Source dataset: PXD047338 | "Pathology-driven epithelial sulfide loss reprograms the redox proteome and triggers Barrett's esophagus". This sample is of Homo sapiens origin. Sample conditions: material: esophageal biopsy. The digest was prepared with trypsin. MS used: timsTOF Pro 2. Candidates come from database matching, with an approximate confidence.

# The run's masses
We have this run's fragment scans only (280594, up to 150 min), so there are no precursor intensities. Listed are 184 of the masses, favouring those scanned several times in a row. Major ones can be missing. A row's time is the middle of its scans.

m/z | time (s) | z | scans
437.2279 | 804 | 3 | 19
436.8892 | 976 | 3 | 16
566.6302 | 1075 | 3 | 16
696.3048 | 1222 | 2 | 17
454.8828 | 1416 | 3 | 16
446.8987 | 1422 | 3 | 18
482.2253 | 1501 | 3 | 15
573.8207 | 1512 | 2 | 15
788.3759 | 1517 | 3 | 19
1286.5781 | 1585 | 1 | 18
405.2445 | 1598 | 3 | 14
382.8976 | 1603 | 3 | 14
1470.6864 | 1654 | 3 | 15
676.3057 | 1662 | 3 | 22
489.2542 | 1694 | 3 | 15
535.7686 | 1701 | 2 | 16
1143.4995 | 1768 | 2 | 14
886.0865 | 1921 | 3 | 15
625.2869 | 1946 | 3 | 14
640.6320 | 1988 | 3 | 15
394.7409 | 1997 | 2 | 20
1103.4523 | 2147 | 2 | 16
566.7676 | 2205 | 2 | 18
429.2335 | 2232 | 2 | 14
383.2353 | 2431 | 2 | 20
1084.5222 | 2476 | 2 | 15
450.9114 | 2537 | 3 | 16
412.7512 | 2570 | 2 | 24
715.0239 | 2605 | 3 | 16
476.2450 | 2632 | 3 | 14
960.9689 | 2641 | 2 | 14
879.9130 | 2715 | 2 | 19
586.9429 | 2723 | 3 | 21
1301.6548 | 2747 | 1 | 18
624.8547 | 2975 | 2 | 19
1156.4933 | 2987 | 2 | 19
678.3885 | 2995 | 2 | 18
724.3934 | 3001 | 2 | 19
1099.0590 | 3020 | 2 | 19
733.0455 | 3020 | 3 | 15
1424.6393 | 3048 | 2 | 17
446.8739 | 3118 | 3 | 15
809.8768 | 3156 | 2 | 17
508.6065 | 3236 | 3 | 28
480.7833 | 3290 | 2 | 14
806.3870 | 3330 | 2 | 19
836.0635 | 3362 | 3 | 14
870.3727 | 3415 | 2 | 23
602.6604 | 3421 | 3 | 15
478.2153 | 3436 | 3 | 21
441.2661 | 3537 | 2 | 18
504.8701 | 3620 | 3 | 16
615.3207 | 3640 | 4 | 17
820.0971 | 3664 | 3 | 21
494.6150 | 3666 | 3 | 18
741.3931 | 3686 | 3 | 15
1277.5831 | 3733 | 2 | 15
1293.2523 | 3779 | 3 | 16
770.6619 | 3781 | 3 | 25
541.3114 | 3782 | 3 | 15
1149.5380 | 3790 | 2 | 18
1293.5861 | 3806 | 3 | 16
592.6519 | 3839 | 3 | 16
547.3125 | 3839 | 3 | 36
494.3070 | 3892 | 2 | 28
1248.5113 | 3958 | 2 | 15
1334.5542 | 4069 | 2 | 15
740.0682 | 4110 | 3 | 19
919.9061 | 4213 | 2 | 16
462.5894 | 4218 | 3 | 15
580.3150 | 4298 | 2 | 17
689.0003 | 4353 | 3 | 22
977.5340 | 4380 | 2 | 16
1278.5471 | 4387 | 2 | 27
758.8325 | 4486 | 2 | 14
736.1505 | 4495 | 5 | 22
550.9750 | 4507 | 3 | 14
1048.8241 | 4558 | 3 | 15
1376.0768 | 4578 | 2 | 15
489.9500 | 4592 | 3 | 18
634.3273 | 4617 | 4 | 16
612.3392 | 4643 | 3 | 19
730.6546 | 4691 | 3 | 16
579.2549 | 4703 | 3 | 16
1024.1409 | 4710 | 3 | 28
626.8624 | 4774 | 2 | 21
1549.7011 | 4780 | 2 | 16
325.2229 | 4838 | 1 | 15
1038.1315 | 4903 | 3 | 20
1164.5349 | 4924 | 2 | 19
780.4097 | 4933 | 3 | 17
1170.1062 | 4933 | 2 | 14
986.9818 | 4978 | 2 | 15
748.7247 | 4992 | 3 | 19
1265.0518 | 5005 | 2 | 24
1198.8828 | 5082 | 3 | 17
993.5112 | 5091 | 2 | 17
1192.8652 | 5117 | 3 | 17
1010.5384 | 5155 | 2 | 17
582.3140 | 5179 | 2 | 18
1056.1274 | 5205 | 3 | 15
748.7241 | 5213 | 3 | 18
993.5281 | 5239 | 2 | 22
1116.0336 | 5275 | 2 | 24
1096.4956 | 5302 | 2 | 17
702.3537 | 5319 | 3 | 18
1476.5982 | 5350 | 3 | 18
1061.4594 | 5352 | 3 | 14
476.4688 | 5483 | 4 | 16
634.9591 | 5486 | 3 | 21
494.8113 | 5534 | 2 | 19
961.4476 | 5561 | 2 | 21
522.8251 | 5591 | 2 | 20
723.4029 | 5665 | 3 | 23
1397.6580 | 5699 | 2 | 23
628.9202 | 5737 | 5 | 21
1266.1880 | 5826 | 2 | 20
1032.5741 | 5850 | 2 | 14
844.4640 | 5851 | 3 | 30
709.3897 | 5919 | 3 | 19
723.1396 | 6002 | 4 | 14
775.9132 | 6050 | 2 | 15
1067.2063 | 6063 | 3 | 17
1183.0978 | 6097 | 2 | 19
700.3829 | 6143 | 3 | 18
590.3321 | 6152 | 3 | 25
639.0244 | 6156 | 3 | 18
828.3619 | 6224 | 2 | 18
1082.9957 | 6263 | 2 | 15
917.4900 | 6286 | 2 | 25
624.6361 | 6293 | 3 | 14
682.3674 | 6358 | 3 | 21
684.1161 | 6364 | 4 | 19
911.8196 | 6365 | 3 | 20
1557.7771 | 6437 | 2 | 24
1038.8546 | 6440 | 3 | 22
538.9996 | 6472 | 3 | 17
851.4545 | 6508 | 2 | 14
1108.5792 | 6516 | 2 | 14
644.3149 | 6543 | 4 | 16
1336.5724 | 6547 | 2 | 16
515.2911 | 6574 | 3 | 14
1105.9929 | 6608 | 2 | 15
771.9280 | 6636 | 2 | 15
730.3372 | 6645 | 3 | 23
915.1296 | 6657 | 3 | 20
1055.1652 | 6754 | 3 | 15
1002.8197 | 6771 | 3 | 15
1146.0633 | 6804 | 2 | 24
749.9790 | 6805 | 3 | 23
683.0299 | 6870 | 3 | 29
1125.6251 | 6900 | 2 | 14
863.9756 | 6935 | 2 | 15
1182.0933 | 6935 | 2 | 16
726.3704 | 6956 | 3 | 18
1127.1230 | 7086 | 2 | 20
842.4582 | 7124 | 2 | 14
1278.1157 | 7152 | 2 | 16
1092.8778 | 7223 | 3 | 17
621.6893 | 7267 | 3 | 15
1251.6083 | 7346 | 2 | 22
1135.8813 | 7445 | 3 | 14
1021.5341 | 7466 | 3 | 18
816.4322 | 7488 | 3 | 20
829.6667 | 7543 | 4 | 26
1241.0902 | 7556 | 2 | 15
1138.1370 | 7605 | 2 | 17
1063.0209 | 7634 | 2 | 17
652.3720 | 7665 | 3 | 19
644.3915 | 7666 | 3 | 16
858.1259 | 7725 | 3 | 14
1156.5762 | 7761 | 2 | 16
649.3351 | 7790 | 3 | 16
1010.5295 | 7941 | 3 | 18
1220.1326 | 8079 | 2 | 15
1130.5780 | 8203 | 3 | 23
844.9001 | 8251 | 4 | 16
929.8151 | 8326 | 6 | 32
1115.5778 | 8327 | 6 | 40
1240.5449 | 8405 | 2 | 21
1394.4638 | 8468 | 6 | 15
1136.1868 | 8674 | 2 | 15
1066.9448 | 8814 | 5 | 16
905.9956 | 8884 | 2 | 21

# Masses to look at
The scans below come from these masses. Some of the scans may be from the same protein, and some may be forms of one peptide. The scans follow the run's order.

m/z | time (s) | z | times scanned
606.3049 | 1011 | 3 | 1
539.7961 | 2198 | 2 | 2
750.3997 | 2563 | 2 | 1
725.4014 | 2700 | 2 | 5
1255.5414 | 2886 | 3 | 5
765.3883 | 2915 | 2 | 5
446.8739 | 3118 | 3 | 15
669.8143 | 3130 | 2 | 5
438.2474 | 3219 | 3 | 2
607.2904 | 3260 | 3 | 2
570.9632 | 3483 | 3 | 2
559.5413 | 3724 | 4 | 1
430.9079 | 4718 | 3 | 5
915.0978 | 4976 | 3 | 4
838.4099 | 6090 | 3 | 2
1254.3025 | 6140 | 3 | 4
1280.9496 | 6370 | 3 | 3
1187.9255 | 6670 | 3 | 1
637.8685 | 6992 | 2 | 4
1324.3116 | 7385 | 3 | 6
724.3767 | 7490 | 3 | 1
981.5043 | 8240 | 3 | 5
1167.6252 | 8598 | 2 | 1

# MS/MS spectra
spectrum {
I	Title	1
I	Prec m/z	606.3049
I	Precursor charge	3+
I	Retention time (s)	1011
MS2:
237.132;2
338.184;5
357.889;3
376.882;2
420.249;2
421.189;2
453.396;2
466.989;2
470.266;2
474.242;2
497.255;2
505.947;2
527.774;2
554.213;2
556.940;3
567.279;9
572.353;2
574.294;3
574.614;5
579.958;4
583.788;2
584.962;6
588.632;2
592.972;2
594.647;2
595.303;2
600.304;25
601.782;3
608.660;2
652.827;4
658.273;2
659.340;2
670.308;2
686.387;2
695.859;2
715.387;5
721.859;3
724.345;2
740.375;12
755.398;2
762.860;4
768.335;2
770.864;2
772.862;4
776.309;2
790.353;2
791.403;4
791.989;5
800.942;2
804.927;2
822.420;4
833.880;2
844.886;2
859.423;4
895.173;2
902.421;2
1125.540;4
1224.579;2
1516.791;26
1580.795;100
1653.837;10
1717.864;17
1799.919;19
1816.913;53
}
Sequences that fit: {"VHTVVDRPQQPM(+15.99)THR": 0.65}
From: BAG family molecular chaperone regulator 3 (BAG3, O95817), if the peptide is right
Peak annotations: b2 = 237.132 | b3 = 338.184 | y9^2 = 583.788 | prec-H2O^3 = 600.304 | y12^2 = 740.375 | y6-NH3 = 768.335 | y14^2 = 859.423 | y13-CH4SO = 1516.791 | y13 = 1580.795 | y14 = 1717.864 | prec = 1816.913

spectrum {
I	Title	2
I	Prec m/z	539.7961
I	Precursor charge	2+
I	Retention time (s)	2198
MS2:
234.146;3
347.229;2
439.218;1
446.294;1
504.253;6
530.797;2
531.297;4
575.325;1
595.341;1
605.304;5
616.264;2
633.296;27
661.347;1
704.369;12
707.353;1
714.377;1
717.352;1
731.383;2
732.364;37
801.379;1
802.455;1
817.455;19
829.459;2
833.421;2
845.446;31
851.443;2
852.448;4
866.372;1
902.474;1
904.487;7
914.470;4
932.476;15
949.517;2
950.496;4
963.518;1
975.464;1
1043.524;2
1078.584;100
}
Sequences that fit: {"ARFEEVLSK": 0.99}
From: Protein Niban 2 (NIBAN2, Q96TA1)
Peak annotations: y2 = 234.146 | y3 = 347.229 | y4 = 446.294 | b4 = 504.253 | prec-H2O^2 = 530.797 | a5 = 605.304 | b5-NH3 = 616.264 | b5 = 633.296 | y6 = 704.369 | b6 = 732.364 | a7 = 817.455 | b7 = 845.446 | y7 = 851.443 | a8 = 904.487 | b8-H2O = 914.470 | b8 = 932.476 | prec = 1078.584

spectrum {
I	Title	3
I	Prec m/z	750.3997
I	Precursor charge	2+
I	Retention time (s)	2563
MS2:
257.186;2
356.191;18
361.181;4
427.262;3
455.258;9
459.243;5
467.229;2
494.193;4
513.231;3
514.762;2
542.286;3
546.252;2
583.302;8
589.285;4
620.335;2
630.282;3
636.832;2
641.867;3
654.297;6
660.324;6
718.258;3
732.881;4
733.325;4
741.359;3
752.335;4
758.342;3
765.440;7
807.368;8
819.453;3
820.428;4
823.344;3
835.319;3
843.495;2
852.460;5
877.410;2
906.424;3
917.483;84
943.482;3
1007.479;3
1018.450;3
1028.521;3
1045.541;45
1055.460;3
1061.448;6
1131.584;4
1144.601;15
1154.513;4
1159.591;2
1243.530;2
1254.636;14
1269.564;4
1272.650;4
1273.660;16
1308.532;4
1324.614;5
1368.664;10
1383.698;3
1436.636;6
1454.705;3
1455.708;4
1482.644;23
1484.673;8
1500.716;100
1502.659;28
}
Sequences that fit: {"VQQVQPAM(+31.99)QAVIR": 0.40}
From: Protein Niban 2 (NIBAN2, Q96TA1), if the peptide is right
Peak annotations: b3 = 356.191 | a4 = 427.262 | b4 = 455.258 | y8^2 = 459.243 | y9-NH3^2 = 514.762 | internal PAM(+31.99)QAV = 630.282 | y11^2 = 636.832 | y7 = 820.428 | y8 = 917.483 | y9-NH3 = 1028.521 | y9 = 1045.541 | y10 = 1144.601 | y11 = 1272.650 | y12-NH3 = 1383.698

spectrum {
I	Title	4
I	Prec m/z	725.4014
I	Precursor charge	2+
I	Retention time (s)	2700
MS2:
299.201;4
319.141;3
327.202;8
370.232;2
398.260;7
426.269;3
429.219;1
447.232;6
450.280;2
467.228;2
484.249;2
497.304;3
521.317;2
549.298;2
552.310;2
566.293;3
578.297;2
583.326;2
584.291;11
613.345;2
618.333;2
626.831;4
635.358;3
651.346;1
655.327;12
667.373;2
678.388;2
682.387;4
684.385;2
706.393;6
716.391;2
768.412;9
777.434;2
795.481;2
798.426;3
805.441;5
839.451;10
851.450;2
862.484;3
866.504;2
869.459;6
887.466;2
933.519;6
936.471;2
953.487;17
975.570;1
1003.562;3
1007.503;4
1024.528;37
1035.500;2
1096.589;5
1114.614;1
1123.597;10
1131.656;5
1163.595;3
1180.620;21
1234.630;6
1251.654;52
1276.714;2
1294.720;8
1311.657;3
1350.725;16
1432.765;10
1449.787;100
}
Sequences that fit: {"VVAGVANALAHKYH": 0.99}
From: Hemoglobin subunit beta (HBB, P68871) (or a close relative)
Peak annotations: y2 = 319.141 | b4 = 327.202 | b5 = 426.269 | y3 = 447.232 | internal LAHK = 450.280 | b6 = 497.304 | y4 = 584.291 | y5 = 655.327 | b8 = 682.387 | prec-H2O^2 = 716.391 | y6 = 768.412 | y7 = 839.451 | b10 = 866.504 | y8-NH3 = 936.471 | y8 = 953.487 | a11 = 975.570 | b11 = 1003.562 | y9-NH3 = 1007.503 | y9 = 1024.528 | y10 = 1123.597 | b12 = 1131.656 | y11-NH3 = 1163.595 | y11 = 1180.620 | y12-NH3 = 1234.630 | y12 = 1251.654 | b13-H2O = 1276.714 | b13 = 1294.720 | y13 = 1350.725 | prec = 1449.787

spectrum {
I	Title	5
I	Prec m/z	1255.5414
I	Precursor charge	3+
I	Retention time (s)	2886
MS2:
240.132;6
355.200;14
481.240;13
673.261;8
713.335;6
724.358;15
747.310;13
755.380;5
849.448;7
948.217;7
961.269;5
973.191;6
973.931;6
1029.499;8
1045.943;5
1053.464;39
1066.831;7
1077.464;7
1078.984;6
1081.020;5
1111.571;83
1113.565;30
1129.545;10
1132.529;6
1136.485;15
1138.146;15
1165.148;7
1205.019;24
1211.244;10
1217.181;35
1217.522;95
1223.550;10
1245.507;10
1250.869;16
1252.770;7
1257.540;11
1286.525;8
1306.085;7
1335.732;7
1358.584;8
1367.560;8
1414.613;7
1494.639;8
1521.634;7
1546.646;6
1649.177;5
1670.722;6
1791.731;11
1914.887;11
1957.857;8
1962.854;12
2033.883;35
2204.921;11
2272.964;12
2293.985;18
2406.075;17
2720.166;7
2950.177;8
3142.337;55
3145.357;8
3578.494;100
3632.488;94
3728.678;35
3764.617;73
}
Sequences that fit: {"NAGNAEDPHTETQQPEATAAATSNPSSM(+15.99)TDTPGNPAAP": 0.60}
From: BAG family molecular chaperone regulator 3 (BAG3, O95817), if the peptide is right
Peak annotations: y3-H2O = 240.132 | y4 = 355.200 | y8 = 724.358 | b14^2 = 747.310 | y37^3 = 1217.522 | y14 = 1358.584 | y21-NH3 = 1957.857 | b19 = 1962.854 | b20 = 2033.883 | b31 = 3142.337 | b36 = 3578.494 | b37-NH3 = 3632.488 | prec = 3764.617

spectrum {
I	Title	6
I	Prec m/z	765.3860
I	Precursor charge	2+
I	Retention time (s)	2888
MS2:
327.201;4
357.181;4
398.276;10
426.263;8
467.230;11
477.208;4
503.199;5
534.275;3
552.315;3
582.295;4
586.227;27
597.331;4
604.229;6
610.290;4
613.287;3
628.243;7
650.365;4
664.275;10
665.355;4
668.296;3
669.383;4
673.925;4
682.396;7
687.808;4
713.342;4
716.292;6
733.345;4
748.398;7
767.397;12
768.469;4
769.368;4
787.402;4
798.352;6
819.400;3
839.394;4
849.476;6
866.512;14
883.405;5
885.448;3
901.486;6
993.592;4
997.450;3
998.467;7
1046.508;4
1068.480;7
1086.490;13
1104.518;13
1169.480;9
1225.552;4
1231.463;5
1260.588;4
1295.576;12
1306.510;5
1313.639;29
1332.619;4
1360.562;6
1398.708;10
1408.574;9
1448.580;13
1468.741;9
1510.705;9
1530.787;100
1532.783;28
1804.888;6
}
Sequences that fit: {"VVAGVANALAHKY(+79.97)H": 0.50}
From: Hemoglobin subunit beta (HBB, P68871) (or a close relative), if the peptide is right
Peak annotations: b4 = 327.201 | a5 = 398.276 | b5 = 426.263 | b8-NH3 = 665.355 | b8 = 682.396 | b10-NH3 = 849.476 | b10 = 866.512 | y9 = 1104.518 | y11 = 1260.588

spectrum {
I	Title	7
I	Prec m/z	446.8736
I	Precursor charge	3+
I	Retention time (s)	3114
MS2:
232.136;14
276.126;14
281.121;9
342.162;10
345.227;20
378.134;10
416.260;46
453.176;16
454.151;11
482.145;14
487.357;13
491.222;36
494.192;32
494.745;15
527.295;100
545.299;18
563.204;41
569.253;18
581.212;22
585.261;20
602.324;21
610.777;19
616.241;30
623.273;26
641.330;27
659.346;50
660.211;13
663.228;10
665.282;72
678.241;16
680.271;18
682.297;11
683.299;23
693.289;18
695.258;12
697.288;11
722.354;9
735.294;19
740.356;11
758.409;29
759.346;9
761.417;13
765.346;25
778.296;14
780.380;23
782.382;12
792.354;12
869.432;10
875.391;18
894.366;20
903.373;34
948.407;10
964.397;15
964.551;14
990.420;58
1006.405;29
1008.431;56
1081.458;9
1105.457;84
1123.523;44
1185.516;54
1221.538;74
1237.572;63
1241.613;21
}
Sequences that fit: {"VNVDEVGGEALGR with an aluminium ion in place of three protons (+23.958 Da) (unlocalised)": 0.90}
From: Hemoglobin subunit beta (HBB, P68871) (or a close relative)
Peak annotations: y2 = 232.136 | y3 = 345.227 | y4 = 416.260 | internal NVDE(+23.96) = 482.145 | y5-H2O = 527.295 | y5 = 545.299 | b5-H2O = 563.204 | b5 = 581.212 | y6 = 602.324 | y7-H2O = 641.330 | y7 = 659.346 | b6 = 680.271 | y8 = 758.409 | y10-H2O = 1008.431 | y12-H2O = 1221.538

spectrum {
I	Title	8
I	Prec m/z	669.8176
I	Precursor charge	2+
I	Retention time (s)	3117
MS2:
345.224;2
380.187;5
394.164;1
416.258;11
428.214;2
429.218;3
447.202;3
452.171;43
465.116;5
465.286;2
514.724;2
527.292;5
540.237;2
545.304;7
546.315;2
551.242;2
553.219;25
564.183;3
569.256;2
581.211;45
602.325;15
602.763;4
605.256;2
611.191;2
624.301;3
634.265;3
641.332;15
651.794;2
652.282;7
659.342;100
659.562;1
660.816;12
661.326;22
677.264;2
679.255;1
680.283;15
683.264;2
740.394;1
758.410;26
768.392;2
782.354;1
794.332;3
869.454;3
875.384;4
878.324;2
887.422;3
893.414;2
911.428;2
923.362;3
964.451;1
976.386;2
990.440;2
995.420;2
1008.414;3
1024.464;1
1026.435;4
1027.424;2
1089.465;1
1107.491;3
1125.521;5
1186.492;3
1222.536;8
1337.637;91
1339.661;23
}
Same neutral mass as scan 7, in a different charge state and at about the same time. The peaks in common include scan 7's b5, b6, y3, y4, y5, y6, y7 and y8.
Sequences that fit: {"VNVDEVGGEALGR and an aluminium ion in place of three protons (+23.958 Da), position not fixed by the fragments": 0.90}
From: Hemoglobin subunit beta (HBB, P68871) (or a close relative)
Peak annotations: y3 = 345.224 | y4 = 416.258 | b4 = 428.214 | y9-H2O^2 = 447.202 | y5-H2O = 527.292 | y5 = 545.304 | a5 = 553.219 | b5-NH3 = 564.183 | b5 = 581.211 | y6 = 602.325 | y7-H2O = 641.332 | y7 = 659.342 | prec-H2O^2 = 660.816 | b6 = 680.283 | y8-H2O = 740.394 | y8 = 758.410 | b8 = 794.332 | y9-H2O = 893.414 | y9 = 911.428 | b9 = 923.362 | b10-H2O = 976.386 | y10-H2O = 1008.414 | y10 = 1026.435 | b11-H2O = 1089.465 | b11 = 1107.491 | y11 = 1125.521 | y12-NH3 = 1222.536

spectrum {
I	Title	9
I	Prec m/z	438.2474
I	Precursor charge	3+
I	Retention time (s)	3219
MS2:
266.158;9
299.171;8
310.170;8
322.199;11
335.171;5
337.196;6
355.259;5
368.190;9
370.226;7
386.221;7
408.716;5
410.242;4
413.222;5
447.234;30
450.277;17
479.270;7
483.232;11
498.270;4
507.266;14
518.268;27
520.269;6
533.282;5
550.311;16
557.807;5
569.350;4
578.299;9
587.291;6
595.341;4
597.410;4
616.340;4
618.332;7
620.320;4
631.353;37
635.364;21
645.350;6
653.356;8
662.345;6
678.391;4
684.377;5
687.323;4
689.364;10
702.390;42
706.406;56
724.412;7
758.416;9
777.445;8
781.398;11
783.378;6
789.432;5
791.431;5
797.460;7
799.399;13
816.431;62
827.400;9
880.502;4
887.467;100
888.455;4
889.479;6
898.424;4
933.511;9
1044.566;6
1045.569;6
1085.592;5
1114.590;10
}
Relative to scan 4, this peptide measures about 137.07 Da lighter. Moved by the same mass: scan 4's y3 to 310.170 (y2 here), y4 to 447.234 (y3 here), y5 to 518.268 (y4 here), y6 to 631.353 (y5 here), y7 to 702.390 (y6 here).
Sequences that fit: {"VVAGVANALAHKY": 0.99}
From: Hemoglobin subunit beta (HBB, P68871) (or a close relative)
Peak annotations: internal HK = 266.158 | internal NAL = 299.171 | y2 = 310.170 | internal AHK = 337.196 | y7^2 = 408.716 | y3 = 447.234 | internal LAHK = 450.277 | y4 = 518.268 | y11^2 = 557.807 | y5 = 631.353 | y6 = 702.390 | b9-H2O = 777.445 | y7-NH3 = 799.399 | y7 = 816.431 | y8 = 887.467 | y11 = 1114.590

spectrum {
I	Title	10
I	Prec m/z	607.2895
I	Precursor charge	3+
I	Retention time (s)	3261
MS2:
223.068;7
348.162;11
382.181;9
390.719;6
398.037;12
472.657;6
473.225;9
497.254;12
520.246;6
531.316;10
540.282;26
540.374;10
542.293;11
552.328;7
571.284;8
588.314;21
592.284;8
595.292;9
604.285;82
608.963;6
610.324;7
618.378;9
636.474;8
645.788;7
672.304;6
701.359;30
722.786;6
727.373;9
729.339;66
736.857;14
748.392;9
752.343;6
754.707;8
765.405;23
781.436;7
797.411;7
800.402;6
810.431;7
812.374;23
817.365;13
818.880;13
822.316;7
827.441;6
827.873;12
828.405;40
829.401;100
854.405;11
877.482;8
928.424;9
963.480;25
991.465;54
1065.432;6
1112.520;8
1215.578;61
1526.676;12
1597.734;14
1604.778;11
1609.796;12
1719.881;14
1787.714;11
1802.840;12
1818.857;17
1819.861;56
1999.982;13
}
Sequences that fit: {"(-17.03)-QVHPFHVYPQPGM(+15.99)QR": 0.99}
From: BAG family molecular chaperone regulator 3 (BAG3, O95817)
Peak annotations: b3 = 348.162 | y5-CH4SO = 540.282 | b5 = 592.284 | y5 = 604.285 | b6 = 729.339 | y12^2 = 736.857 | y7-NH3 = 812.374 | b7 = 828.405 | y7 = 829.401 | a8 = 963.480 | b8 = 991.465 | y13 = 1609.796 | prec = 1819.861

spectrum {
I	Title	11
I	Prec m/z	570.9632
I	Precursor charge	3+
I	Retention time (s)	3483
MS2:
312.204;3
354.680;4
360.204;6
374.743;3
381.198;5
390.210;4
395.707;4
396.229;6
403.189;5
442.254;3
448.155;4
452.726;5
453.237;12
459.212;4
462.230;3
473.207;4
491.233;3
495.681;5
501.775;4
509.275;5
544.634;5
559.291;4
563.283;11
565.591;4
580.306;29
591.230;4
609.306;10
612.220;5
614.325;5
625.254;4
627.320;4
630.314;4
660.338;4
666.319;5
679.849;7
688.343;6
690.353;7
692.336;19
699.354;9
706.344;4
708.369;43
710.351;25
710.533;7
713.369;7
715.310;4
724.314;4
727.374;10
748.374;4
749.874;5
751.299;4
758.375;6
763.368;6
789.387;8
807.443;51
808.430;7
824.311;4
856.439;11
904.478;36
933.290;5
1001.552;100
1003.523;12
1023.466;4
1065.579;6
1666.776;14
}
Sequences that fit: {"FGKEFTPPVQAAYQK": 0.99}
From: Hemoglobin subunit beta (HBB, P68871) (or a close relative)
Peak annotations: y7-NH3^2 = 395.707 | b8^2 = 452.726 | b4 = 462.230 | y4 = 509.275 | y5-NH3 = 563.283 | y5 = 580.306 | b5 = 609.306 | b6-H2O = 692.336 | y6 = 708.369 | b6 = 710.351 | b7-H2O = 789.387 | y7 = 807.443 | y8 = 904.478 | y9 = 1001.552 | b9 = 1003.523

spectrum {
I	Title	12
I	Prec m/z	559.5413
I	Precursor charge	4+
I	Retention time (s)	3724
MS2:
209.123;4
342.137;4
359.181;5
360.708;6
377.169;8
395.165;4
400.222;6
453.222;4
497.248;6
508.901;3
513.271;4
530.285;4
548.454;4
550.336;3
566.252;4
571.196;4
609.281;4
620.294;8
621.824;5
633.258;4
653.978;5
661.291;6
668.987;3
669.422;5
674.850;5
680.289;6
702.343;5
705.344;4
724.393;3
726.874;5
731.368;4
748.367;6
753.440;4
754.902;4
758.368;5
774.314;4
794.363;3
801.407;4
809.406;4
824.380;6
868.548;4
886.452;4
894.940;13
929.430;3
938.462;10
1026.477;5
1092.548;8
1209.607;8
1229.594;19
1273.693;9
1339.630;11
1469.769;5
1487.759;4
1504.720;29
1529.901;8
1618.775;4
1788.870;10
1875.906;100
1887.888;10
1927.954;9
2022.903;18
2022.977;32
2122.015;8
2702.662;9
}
Sequences that fit: {"IVFSGNLFQHQEDSKKW(+15.99)R": 0.70}
From: Protein Niban 2 (NIBAN2, Q96TA1), if the peptide is right
Peak annotations: y2-H2O = 359.181 | y5^2 = 360.708 | internal HQE = 395.165 | y10^3 = 453.222 | b13^2 = 758.368 | y12^2 = 809.406 | y14^2 = 894.940 | y15^2 = 938.462 | y8 = 1092.548 | y9 = 1229.594 | y10-H2O = 1339.630 | y11 = 1504.720 | y14 = 1788.870 | y15 = 1875.906 | y16 = 2022.977 | y17 = 2122.015

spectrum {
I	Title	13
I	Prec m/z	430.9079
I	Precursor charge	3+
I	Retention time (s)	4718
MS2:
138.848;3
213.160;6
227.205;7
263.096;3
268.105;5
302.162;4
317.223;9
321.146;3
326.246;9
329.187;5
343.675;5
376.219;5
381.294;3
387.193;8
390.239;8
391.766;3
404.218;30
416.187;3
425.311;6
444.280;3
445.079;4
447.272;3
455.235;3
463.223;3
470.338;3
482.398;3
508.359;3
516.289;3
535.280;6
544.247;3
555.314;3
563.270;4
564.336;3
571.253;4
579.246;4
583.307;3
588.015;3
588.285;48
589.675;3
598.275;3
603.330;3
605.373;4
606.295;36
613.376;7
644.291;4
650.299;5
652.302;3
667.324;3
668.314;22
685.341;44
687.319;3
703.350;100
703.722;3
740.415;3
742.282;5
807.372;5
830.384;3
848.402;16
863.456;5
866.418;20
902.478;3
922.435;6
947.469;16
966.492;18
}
Sequences that fit: {"LLVVYPW(+15.99)TQR": 0.65}
From: Hemoglobin subunit beta (HBB, P68871) (or a close relative), if the peptide is right
Peak annotations: internal LV = 213.160 | b3 = 326.246 | y3-NH3 = 387.193 | y3 = 404.218 | b4 = 425.311 | y4-H2O = 588.285 | y4 = 606.295 | y5-H2O = 685.341 | y5 = 703.350 | y6-H2O = 848.402 | y6 = 866.418 | y7-H2O = 947.469

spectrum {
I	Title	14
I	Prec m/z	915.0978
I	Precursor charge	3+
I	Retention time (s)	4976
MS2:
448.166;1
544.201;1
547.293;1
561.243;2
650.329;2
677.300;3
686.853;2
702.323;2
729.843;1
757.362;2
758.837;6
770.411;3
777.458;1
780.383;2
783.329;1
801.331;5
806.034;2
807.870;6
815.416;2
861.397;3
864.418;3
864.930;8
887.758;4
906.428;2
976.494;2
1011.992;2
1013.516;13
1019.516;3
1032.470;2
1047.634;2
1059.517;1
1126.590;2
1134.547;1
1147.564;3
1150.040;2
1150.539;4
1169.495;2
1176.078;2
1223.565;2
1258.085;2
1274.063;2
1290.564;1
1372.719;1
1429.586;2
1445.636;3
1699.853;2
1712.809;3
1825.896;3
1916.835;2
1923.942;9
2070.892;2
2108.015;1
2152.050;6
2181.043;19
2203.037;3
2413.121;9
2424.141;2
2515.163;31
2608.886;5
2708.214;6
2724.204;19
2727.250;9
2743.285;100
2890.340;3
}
Sequences that fit: {"EVTDM(+15.99)NLNVINEGGIDKLGEYM(+15.99)EK": 0.90}
From: Protein Niban 2 (NIBAN2, Q96TA1)
Peak annotations: b7-H2O = 801.331 | y8 = 1013.516 | y18^2 = 1019.516 | b9 = 1032.470 | y20^2 = 1150.040 | y20^2 13C = 1150.539 | y22^2 = 1258.085 | b23-NH3^2 = 1290.564 | b13 = 1445.636 | b16-H2O = 1712.809 | y19 = 2152.050 | y22 = 2515.163 | prec = 2743.285

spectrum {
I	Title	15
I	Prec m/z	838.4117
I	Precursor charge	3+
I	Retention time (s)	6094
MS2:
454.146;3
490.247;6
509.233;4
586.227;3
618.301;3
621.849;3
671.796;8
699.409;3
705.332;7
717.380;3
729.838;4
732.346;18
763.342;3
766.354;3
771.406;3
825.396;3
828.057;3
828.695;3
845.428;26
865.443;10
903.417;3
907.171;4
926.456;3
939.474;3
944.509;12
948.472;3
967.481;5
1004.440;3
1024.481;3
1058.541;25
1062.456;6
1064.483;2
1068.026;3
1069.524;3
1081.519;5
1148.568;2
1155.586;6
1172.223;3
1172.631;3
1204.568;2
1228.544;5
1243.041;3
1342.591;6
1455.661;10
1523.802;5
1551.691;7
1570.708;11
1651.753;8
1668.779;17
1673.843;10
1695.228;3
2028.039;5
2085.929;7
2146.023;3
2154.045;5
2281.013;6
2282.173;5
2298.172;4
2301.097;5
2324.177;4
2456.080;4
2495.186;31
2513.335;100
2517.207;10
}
Sequences that fit: {"DVFFKEVTDM(+15.99)NLNVINEGGIDK": 0.90}
From: Protein Niban 2 (NIBAN2, Q96TA1)
Peak annotations: b4 = 509.233 | y6 = 618.301 | b11^2 = 671.796 | y7 = 732.346 | y8 = 845.428 | b7 = 865.443 | y9 = 944.509 | b16^2 = 948.472 | y10 = 1058.541 | b9-NH3 = 1064.483 | y19-NH3^2 = 1068.026 | b9 = 1081.519 | b10 = 1228.544 | b11 = 1342.591 | b12 = 1455.661 | b13-H2O = 1551.691 | b14-NH3 = 1651.753 | b14 = 1668.779

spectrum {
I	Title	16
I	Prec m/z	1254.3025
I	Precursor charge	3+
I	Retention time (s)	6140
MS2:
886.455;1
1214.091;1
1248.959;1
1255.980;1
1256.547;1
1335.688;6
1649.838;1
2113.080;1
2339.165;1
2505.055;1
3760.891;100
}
Sequences that fit: {"AKQVVSVVQDEEVGLPFEASPESPPPASPDGVTEIR": 0.60}
From: Protein Niban 2 (NIBAN2, Q96TA1), if the peptide is right
Peak annotations: y8 = 886.455 | y13 = 1335.688 | b20 = 2113.080 | b22 = 2339.165 | prec = 3760.891

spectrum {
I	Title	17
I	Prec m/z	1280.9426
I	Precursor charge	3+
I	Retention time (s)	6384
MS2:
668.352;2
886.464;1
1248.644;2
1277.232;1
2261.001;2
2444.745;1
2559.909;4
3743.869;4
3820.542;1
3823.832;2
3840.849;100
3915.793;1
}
Sequences that fit: {"AKQVVSVVQDEEVGLPFEASPES(+79.97)PPPASPDGVTEIR": 0.25, "AKQVVSVVQDEEVGLPFEAS(+79.97)PESPPPASPDGVTEIR": 0.20}
From: Protein Niban 2 (NIBAN2, Q96TA1), if the peptide is right
Peak annotations (best match): y13^2 = 668.352 | y8 = 886.464 | prec = 3840.849

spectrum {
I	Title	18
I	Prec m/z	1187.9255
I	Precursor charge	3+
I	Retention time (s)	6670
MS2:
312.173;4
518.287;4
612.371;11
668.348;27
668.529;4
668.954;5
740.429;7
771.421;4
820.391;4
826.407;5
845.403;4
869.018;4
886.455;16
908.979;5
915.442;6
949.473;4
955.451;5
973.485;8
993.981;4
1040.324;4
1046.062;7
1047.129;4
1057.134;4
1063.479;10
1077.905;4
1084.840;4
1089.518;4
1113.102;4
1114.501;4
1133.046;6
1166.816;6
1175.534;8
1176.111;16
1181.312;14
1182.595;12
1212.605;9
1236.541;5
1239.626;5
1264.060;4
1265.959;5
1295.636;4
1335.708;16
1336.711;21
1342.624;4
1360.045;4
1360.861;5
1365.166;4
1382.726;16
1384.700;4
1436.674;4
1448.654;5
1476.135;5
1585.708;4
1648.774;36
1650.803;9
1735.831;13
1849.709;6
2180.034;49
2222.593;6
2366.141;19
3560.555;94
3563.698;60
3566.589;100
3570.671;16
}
Sequences that fit: {"QVVSVVQDEEVGLPFEASPESPPPASPDGVTEIR": 0.90}
From: Protein Niban 2 (NIBAN2, Q96TA1)
Peak annotations: y4 = 518.287 | b6 = 612.371 | y13^2 = 668.348 | b7 = 740.429 | y8 = 886.455 | y9 = 973.485 | b11 = 1212.605 | y13 = 1335.708 | y13 13C = 1336.711 | b13 = 1382.726 | y17 = 1735.831 | y21 = 2180.034

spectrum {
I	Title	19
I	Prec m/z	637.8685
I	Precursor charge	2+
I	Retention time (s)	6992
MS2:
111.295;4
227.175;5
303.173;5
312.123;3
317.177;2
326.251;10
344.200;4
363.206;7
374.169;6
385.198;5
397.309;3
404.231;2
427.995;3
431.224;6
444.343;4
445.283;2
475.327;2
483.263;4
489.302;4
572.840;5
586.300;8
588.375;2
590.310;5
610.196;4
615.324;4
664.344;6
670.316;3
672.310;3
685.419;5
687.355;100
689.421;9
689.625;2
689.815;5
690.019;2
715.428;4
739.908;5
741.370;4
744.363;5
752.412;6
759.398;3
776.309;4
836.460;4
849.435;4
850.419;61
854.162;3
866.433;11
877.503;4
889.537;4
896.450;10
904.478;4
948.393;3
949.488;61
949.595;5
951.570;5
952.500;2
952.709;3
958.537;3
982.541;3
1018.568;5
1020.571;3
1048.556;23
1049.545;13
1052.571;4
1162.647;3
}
Sequences that fit: {"LLVVYPWTQR": 0.99}
From: Hemoglobin subunit beta (HBB, P68871) (or a close relative)
Peak annotations: b2 = 227.175 | b5 = 588.375 | y5 = 687.355 | y6 = 850.419 | y7 = 949.488 | y8 = 1048.556

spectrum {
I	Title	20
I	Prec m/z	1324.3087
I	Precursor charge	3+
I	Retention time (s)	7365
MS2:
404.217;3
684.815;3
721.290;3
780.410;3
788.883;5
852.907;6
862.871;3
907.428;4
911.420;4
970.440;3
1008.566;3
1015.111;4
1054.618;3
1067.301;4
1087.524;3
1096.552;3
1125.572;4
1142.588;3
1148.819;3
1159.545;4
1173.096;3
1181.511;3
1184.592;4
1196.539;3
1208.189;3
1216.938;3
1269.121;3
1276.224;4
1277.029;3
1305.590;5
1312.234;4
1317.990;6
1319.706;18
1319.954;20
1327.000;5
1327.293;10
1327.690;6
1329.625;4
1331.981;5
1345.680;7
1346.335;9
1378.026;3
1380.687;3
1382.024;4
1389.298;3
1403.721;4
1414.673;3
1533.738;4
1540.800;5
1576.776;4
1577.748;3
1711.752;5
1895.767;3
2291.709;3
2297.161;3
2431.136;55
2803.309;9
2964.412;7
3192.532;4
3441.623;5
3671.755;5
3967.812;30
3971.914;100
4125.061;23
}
Sequences that fit: {"AIDVPGQVQVYELQPSNLEADQPLQAIM(+15.99)EM(+15.99)GAVAADK": 0.60}
From: BAG family molecular chaperone regulator 3 (BAG3, O95817), if the peptide is right
Peak annotations: y4 = 404.217 | b8 = 780.410 | y15^2 = 788.883 | y16^2 = 852.907 | y9 = 907.428 | b14 = 1540.800 | y15 = 1576.776 | y23 = 2431.136 | y27 = 2964.412 | y34 = 3671.755

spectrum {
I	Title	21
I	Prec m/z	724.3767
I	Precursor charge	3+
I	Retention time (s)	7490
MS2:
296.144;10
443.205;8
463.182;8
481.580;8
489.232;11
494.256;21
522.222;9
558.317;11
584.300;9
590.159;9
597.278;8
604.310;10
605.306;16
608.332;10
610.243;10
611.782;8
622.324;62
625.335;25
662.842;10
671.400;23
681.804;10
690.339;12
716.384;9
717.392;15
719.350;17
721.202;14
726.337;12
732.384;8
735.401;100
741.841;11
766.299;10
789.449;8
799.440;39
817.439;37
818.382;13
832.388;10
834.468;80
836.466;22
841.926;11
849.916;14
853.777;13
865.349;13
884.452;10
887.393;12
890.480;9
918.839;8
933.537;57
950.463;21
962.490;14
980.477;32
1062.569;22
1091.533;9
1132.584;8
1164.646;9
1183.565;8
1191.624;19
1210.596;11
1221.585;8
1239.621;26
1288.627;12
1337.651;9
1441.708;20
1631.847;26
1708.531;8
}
Sequences that fit: {"FILVENTYEEVVLQTVM(+15.99)K": 0.99}
From: Protein Niban 2 (NIBAN2, Q96TA1)
Peak annotations: y4 = 494.256 | y5-CH4SO = 558.317 | y5-H2O = 604.310 | y5-NH3 = 605.306 | y5 = 622.324 | y6-CH4SO = 671.400 | b6 = 716.384 | y6-H2O = 717.392 | y12-H2O^2 = 719.350 | y6 = 735.401 | a7 = 789.449 | b7-H2O = 799.440 | b7 = 817.439 | y7 = 834.468 | y14^2 = 849.916 | y8 = 933.537 | b8-H2O = 962.490 | y9 = 1062.569 | b9-H2O = 1091.533 | y10 = 1191.624 | b10-NH3 = 1221.585 | b11 = 1337.651

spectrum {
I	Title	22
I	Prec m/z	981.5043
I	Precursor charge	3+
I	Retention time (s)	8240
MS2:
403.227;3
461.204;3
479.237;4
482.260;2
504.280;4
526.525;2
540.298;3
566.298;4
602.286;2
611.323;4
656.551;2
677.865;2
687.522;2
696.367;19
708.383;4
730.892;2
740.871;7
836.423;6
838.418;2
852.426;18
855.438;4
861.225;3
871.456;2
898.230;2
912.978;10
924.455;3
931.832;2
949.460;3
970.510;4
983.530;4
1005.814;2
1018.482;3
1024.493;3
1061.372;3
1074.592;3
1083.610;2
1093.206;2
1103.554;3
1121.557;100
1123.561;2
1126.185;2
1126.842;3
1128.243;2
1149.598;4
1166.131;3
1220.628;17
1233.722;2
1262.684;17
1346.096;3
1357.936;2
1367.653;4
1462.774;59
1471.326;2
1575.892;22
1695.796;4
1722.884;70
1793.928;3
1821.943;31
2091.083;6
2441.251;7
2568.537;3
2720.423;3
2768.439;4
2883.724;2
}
Sequences that fit: {"NHVQPYIPSILEALM(+15.99)VPTSQGFTEVR": 0.99}
From: Protein Niban 2 (NIBAN2, Q96TA1)
Peak annotations: y3 = 403.227 | internal EALM(+15.99) = 461.204 | b4 = 479.237 | y4 = 504.280 | internal PSILE = 540.298 | b10-H2O^2 = 566.298 | b12^2 = 696.367 | y13^2 = 740.871 | y7 = 836.423 | b7 = 852.426 | y9 = 1024.493 | y10-H2O = 1103.554 | y10 = 1121.557 | b10 = 1149.598 | y11 = 1220.628 | b11 = 1262.684 | y12 = 1367.653 | b13 = 1462.774 | b15 = 1722.884 | y16 = 1793.928 | b16 = 1821.943 | y19 = 2091.083 | b25 = 2768.439

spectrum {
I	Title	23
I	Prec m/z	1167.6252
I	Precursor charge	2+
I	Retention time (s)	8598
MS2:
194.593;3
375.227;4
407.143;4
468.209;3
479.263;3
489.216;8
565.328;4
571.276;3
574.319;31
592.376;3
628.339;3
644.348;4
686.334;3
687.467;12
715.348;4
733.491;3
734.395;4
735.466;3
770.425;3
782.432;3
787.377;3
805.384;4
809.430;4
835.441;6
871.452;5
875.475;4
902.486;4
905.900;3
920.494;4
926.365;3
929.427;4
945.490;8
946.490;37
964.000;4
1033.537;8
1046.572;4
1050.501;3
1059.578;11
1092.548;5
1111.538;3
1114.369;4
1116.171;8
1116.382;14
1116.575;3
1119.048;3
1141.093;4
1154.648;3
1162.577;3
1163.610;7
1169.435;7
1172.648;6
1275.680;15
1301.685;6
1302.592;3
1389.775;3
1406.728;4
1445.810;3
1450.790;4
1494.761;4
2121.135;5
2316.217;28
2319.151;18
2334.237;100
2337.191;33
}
Sequences that fit: {"ILTSVDQYLELIGN(+0.98)SLPGTTAK": 0.50}
From: Protein Niban 2 (NIBAN2, Q96TA1), if the peptide is right
Peak annotations: y6 = 574.319 | y9-H2O = 871.452 | y10 = 946.490 | b9 = 1033.537 | y11 = 1059.578 | y12-H2O = 1154.648 | b10 = 1162.577 | y12 = 1172.648 | b11 = 1275.680 | y13 = 1301.685 | b13 = 1445.810 | prec = 2334.237

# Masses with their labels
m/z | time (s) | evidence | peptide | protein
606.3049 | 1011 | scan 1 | VHTVVDRPQQPM(+15.99)THR (uncertain) | BAG3, if the peptide is right
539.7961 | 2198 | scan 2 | ARFEEVLSK | NIBAN2
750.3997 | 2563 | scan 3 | VQQVQPAM(+31.99)QAVIR (only a guess) | NIBAN2, if the peptide is right
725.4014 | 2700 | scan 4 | VVAGVANALAHKYH | HBB (or a close relative)
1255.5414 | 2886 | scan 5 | NAGNAEDPHTETQQPEATAAATSNPSSM(+15.99)TDTPGNPAAP (uncertain) | BAG3, if the peptide is right
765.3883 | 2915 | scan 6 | VVAGVANALAHKY(+79.97)H (only a guess) | HBB (or a close relative), if the peptide is right
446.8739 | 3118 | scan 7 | VNVDEVGGEALGR + an aluminium ion in place of three protons (+23.958 Da) (site open) | HBB (or a close relative)
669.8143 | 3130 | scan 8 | VNVDEVGGEALGR plus an aluminium ion in place of three protons (+23.958 Da), site not determined | HBB (or a close relative)
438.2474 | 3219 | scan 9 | VVAGVANALAHKY | HBB (or a close relative)
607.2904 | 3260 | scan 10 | (-17.03)-QVHPFHVYPQPGM(+15.99)QR | BAG3
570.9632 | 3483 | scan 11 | FGKEFTPPVQAAYQK | HBB (or a close relative)
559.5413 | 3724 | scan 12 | IVFSGNLFQHQEDSKKW(+15.99)R (uncertain) | NIBAN2, if the peptide is right
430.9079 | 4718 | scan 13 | LLVVYPW(+15.99)TQR (uncertain) | HBB (or a close relative), if the peptide is right
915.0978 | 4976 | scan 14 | EVTDM(+15.99)NLNVINEGGIDKLGEYM(+15.99)EK | NIBAN2
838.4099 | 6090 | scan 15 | DVFFKEVTDM(+15.99)NLNVINEGGIDK | NIBAN2
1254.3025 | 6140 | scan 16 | AKQVVSVVQDEEVGLPFEASPESPPPASPDGVTEIR (uncertain) | NIBAN2, if the peptide is right
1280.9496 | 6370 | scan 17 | AKQVVSVVQDEEVGLPFEASPES(+79.97)PPPASPDGVTEIR (only a guess) | NIBAN2, if the peptide is right
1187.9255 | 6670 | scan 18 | QVVSVVQDEEVGLPFEASPESPPPASPDGVTEIR | NIBAN2
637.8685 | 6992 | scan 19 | LLVVYPWTQR | HBB (or a close relative)
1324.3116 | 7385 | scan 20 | AIDVPGQVQVYELQPSNLEADQPLQAIM(+15.99)EM(+15.99)GAVAADK (uncertain) | BAG3, if the peptide is right
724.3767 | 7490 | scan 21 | FILVENTYEEVVLQTVM(+15.99)K | NIBAN2
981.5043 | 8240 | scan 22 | NHVQPYIPSILEALM(+15.99)VPTSQGFTEVR | NIBAN2
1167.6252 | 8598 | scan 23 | ILTSVDQYLELIGN(+0.98)SLPGTTAK (only a guess) | NIBAN2, if the peptide is right

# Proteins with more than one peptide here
- Scans 2, 14, 15, 18, 21 and 22: 6 peptides of Protein Niban 2 (NIBAN2, Q96TA1). These scans cover residues 285-293, 337-391, 530-547 and 621-654 of its 746 residues. Scans 3, 12, 16, 17 and 23 may belong here too.
- Scans 4, 7, 8, 9, 11 and 19: 5 peptides of Hemoglobin subunit beta (HBB, P68871). These scans cover residues 19-41 and 119-147 of its 147 residues. 3 of the peptides could also come from a close relative. Scans 6 and 13 may belong here too.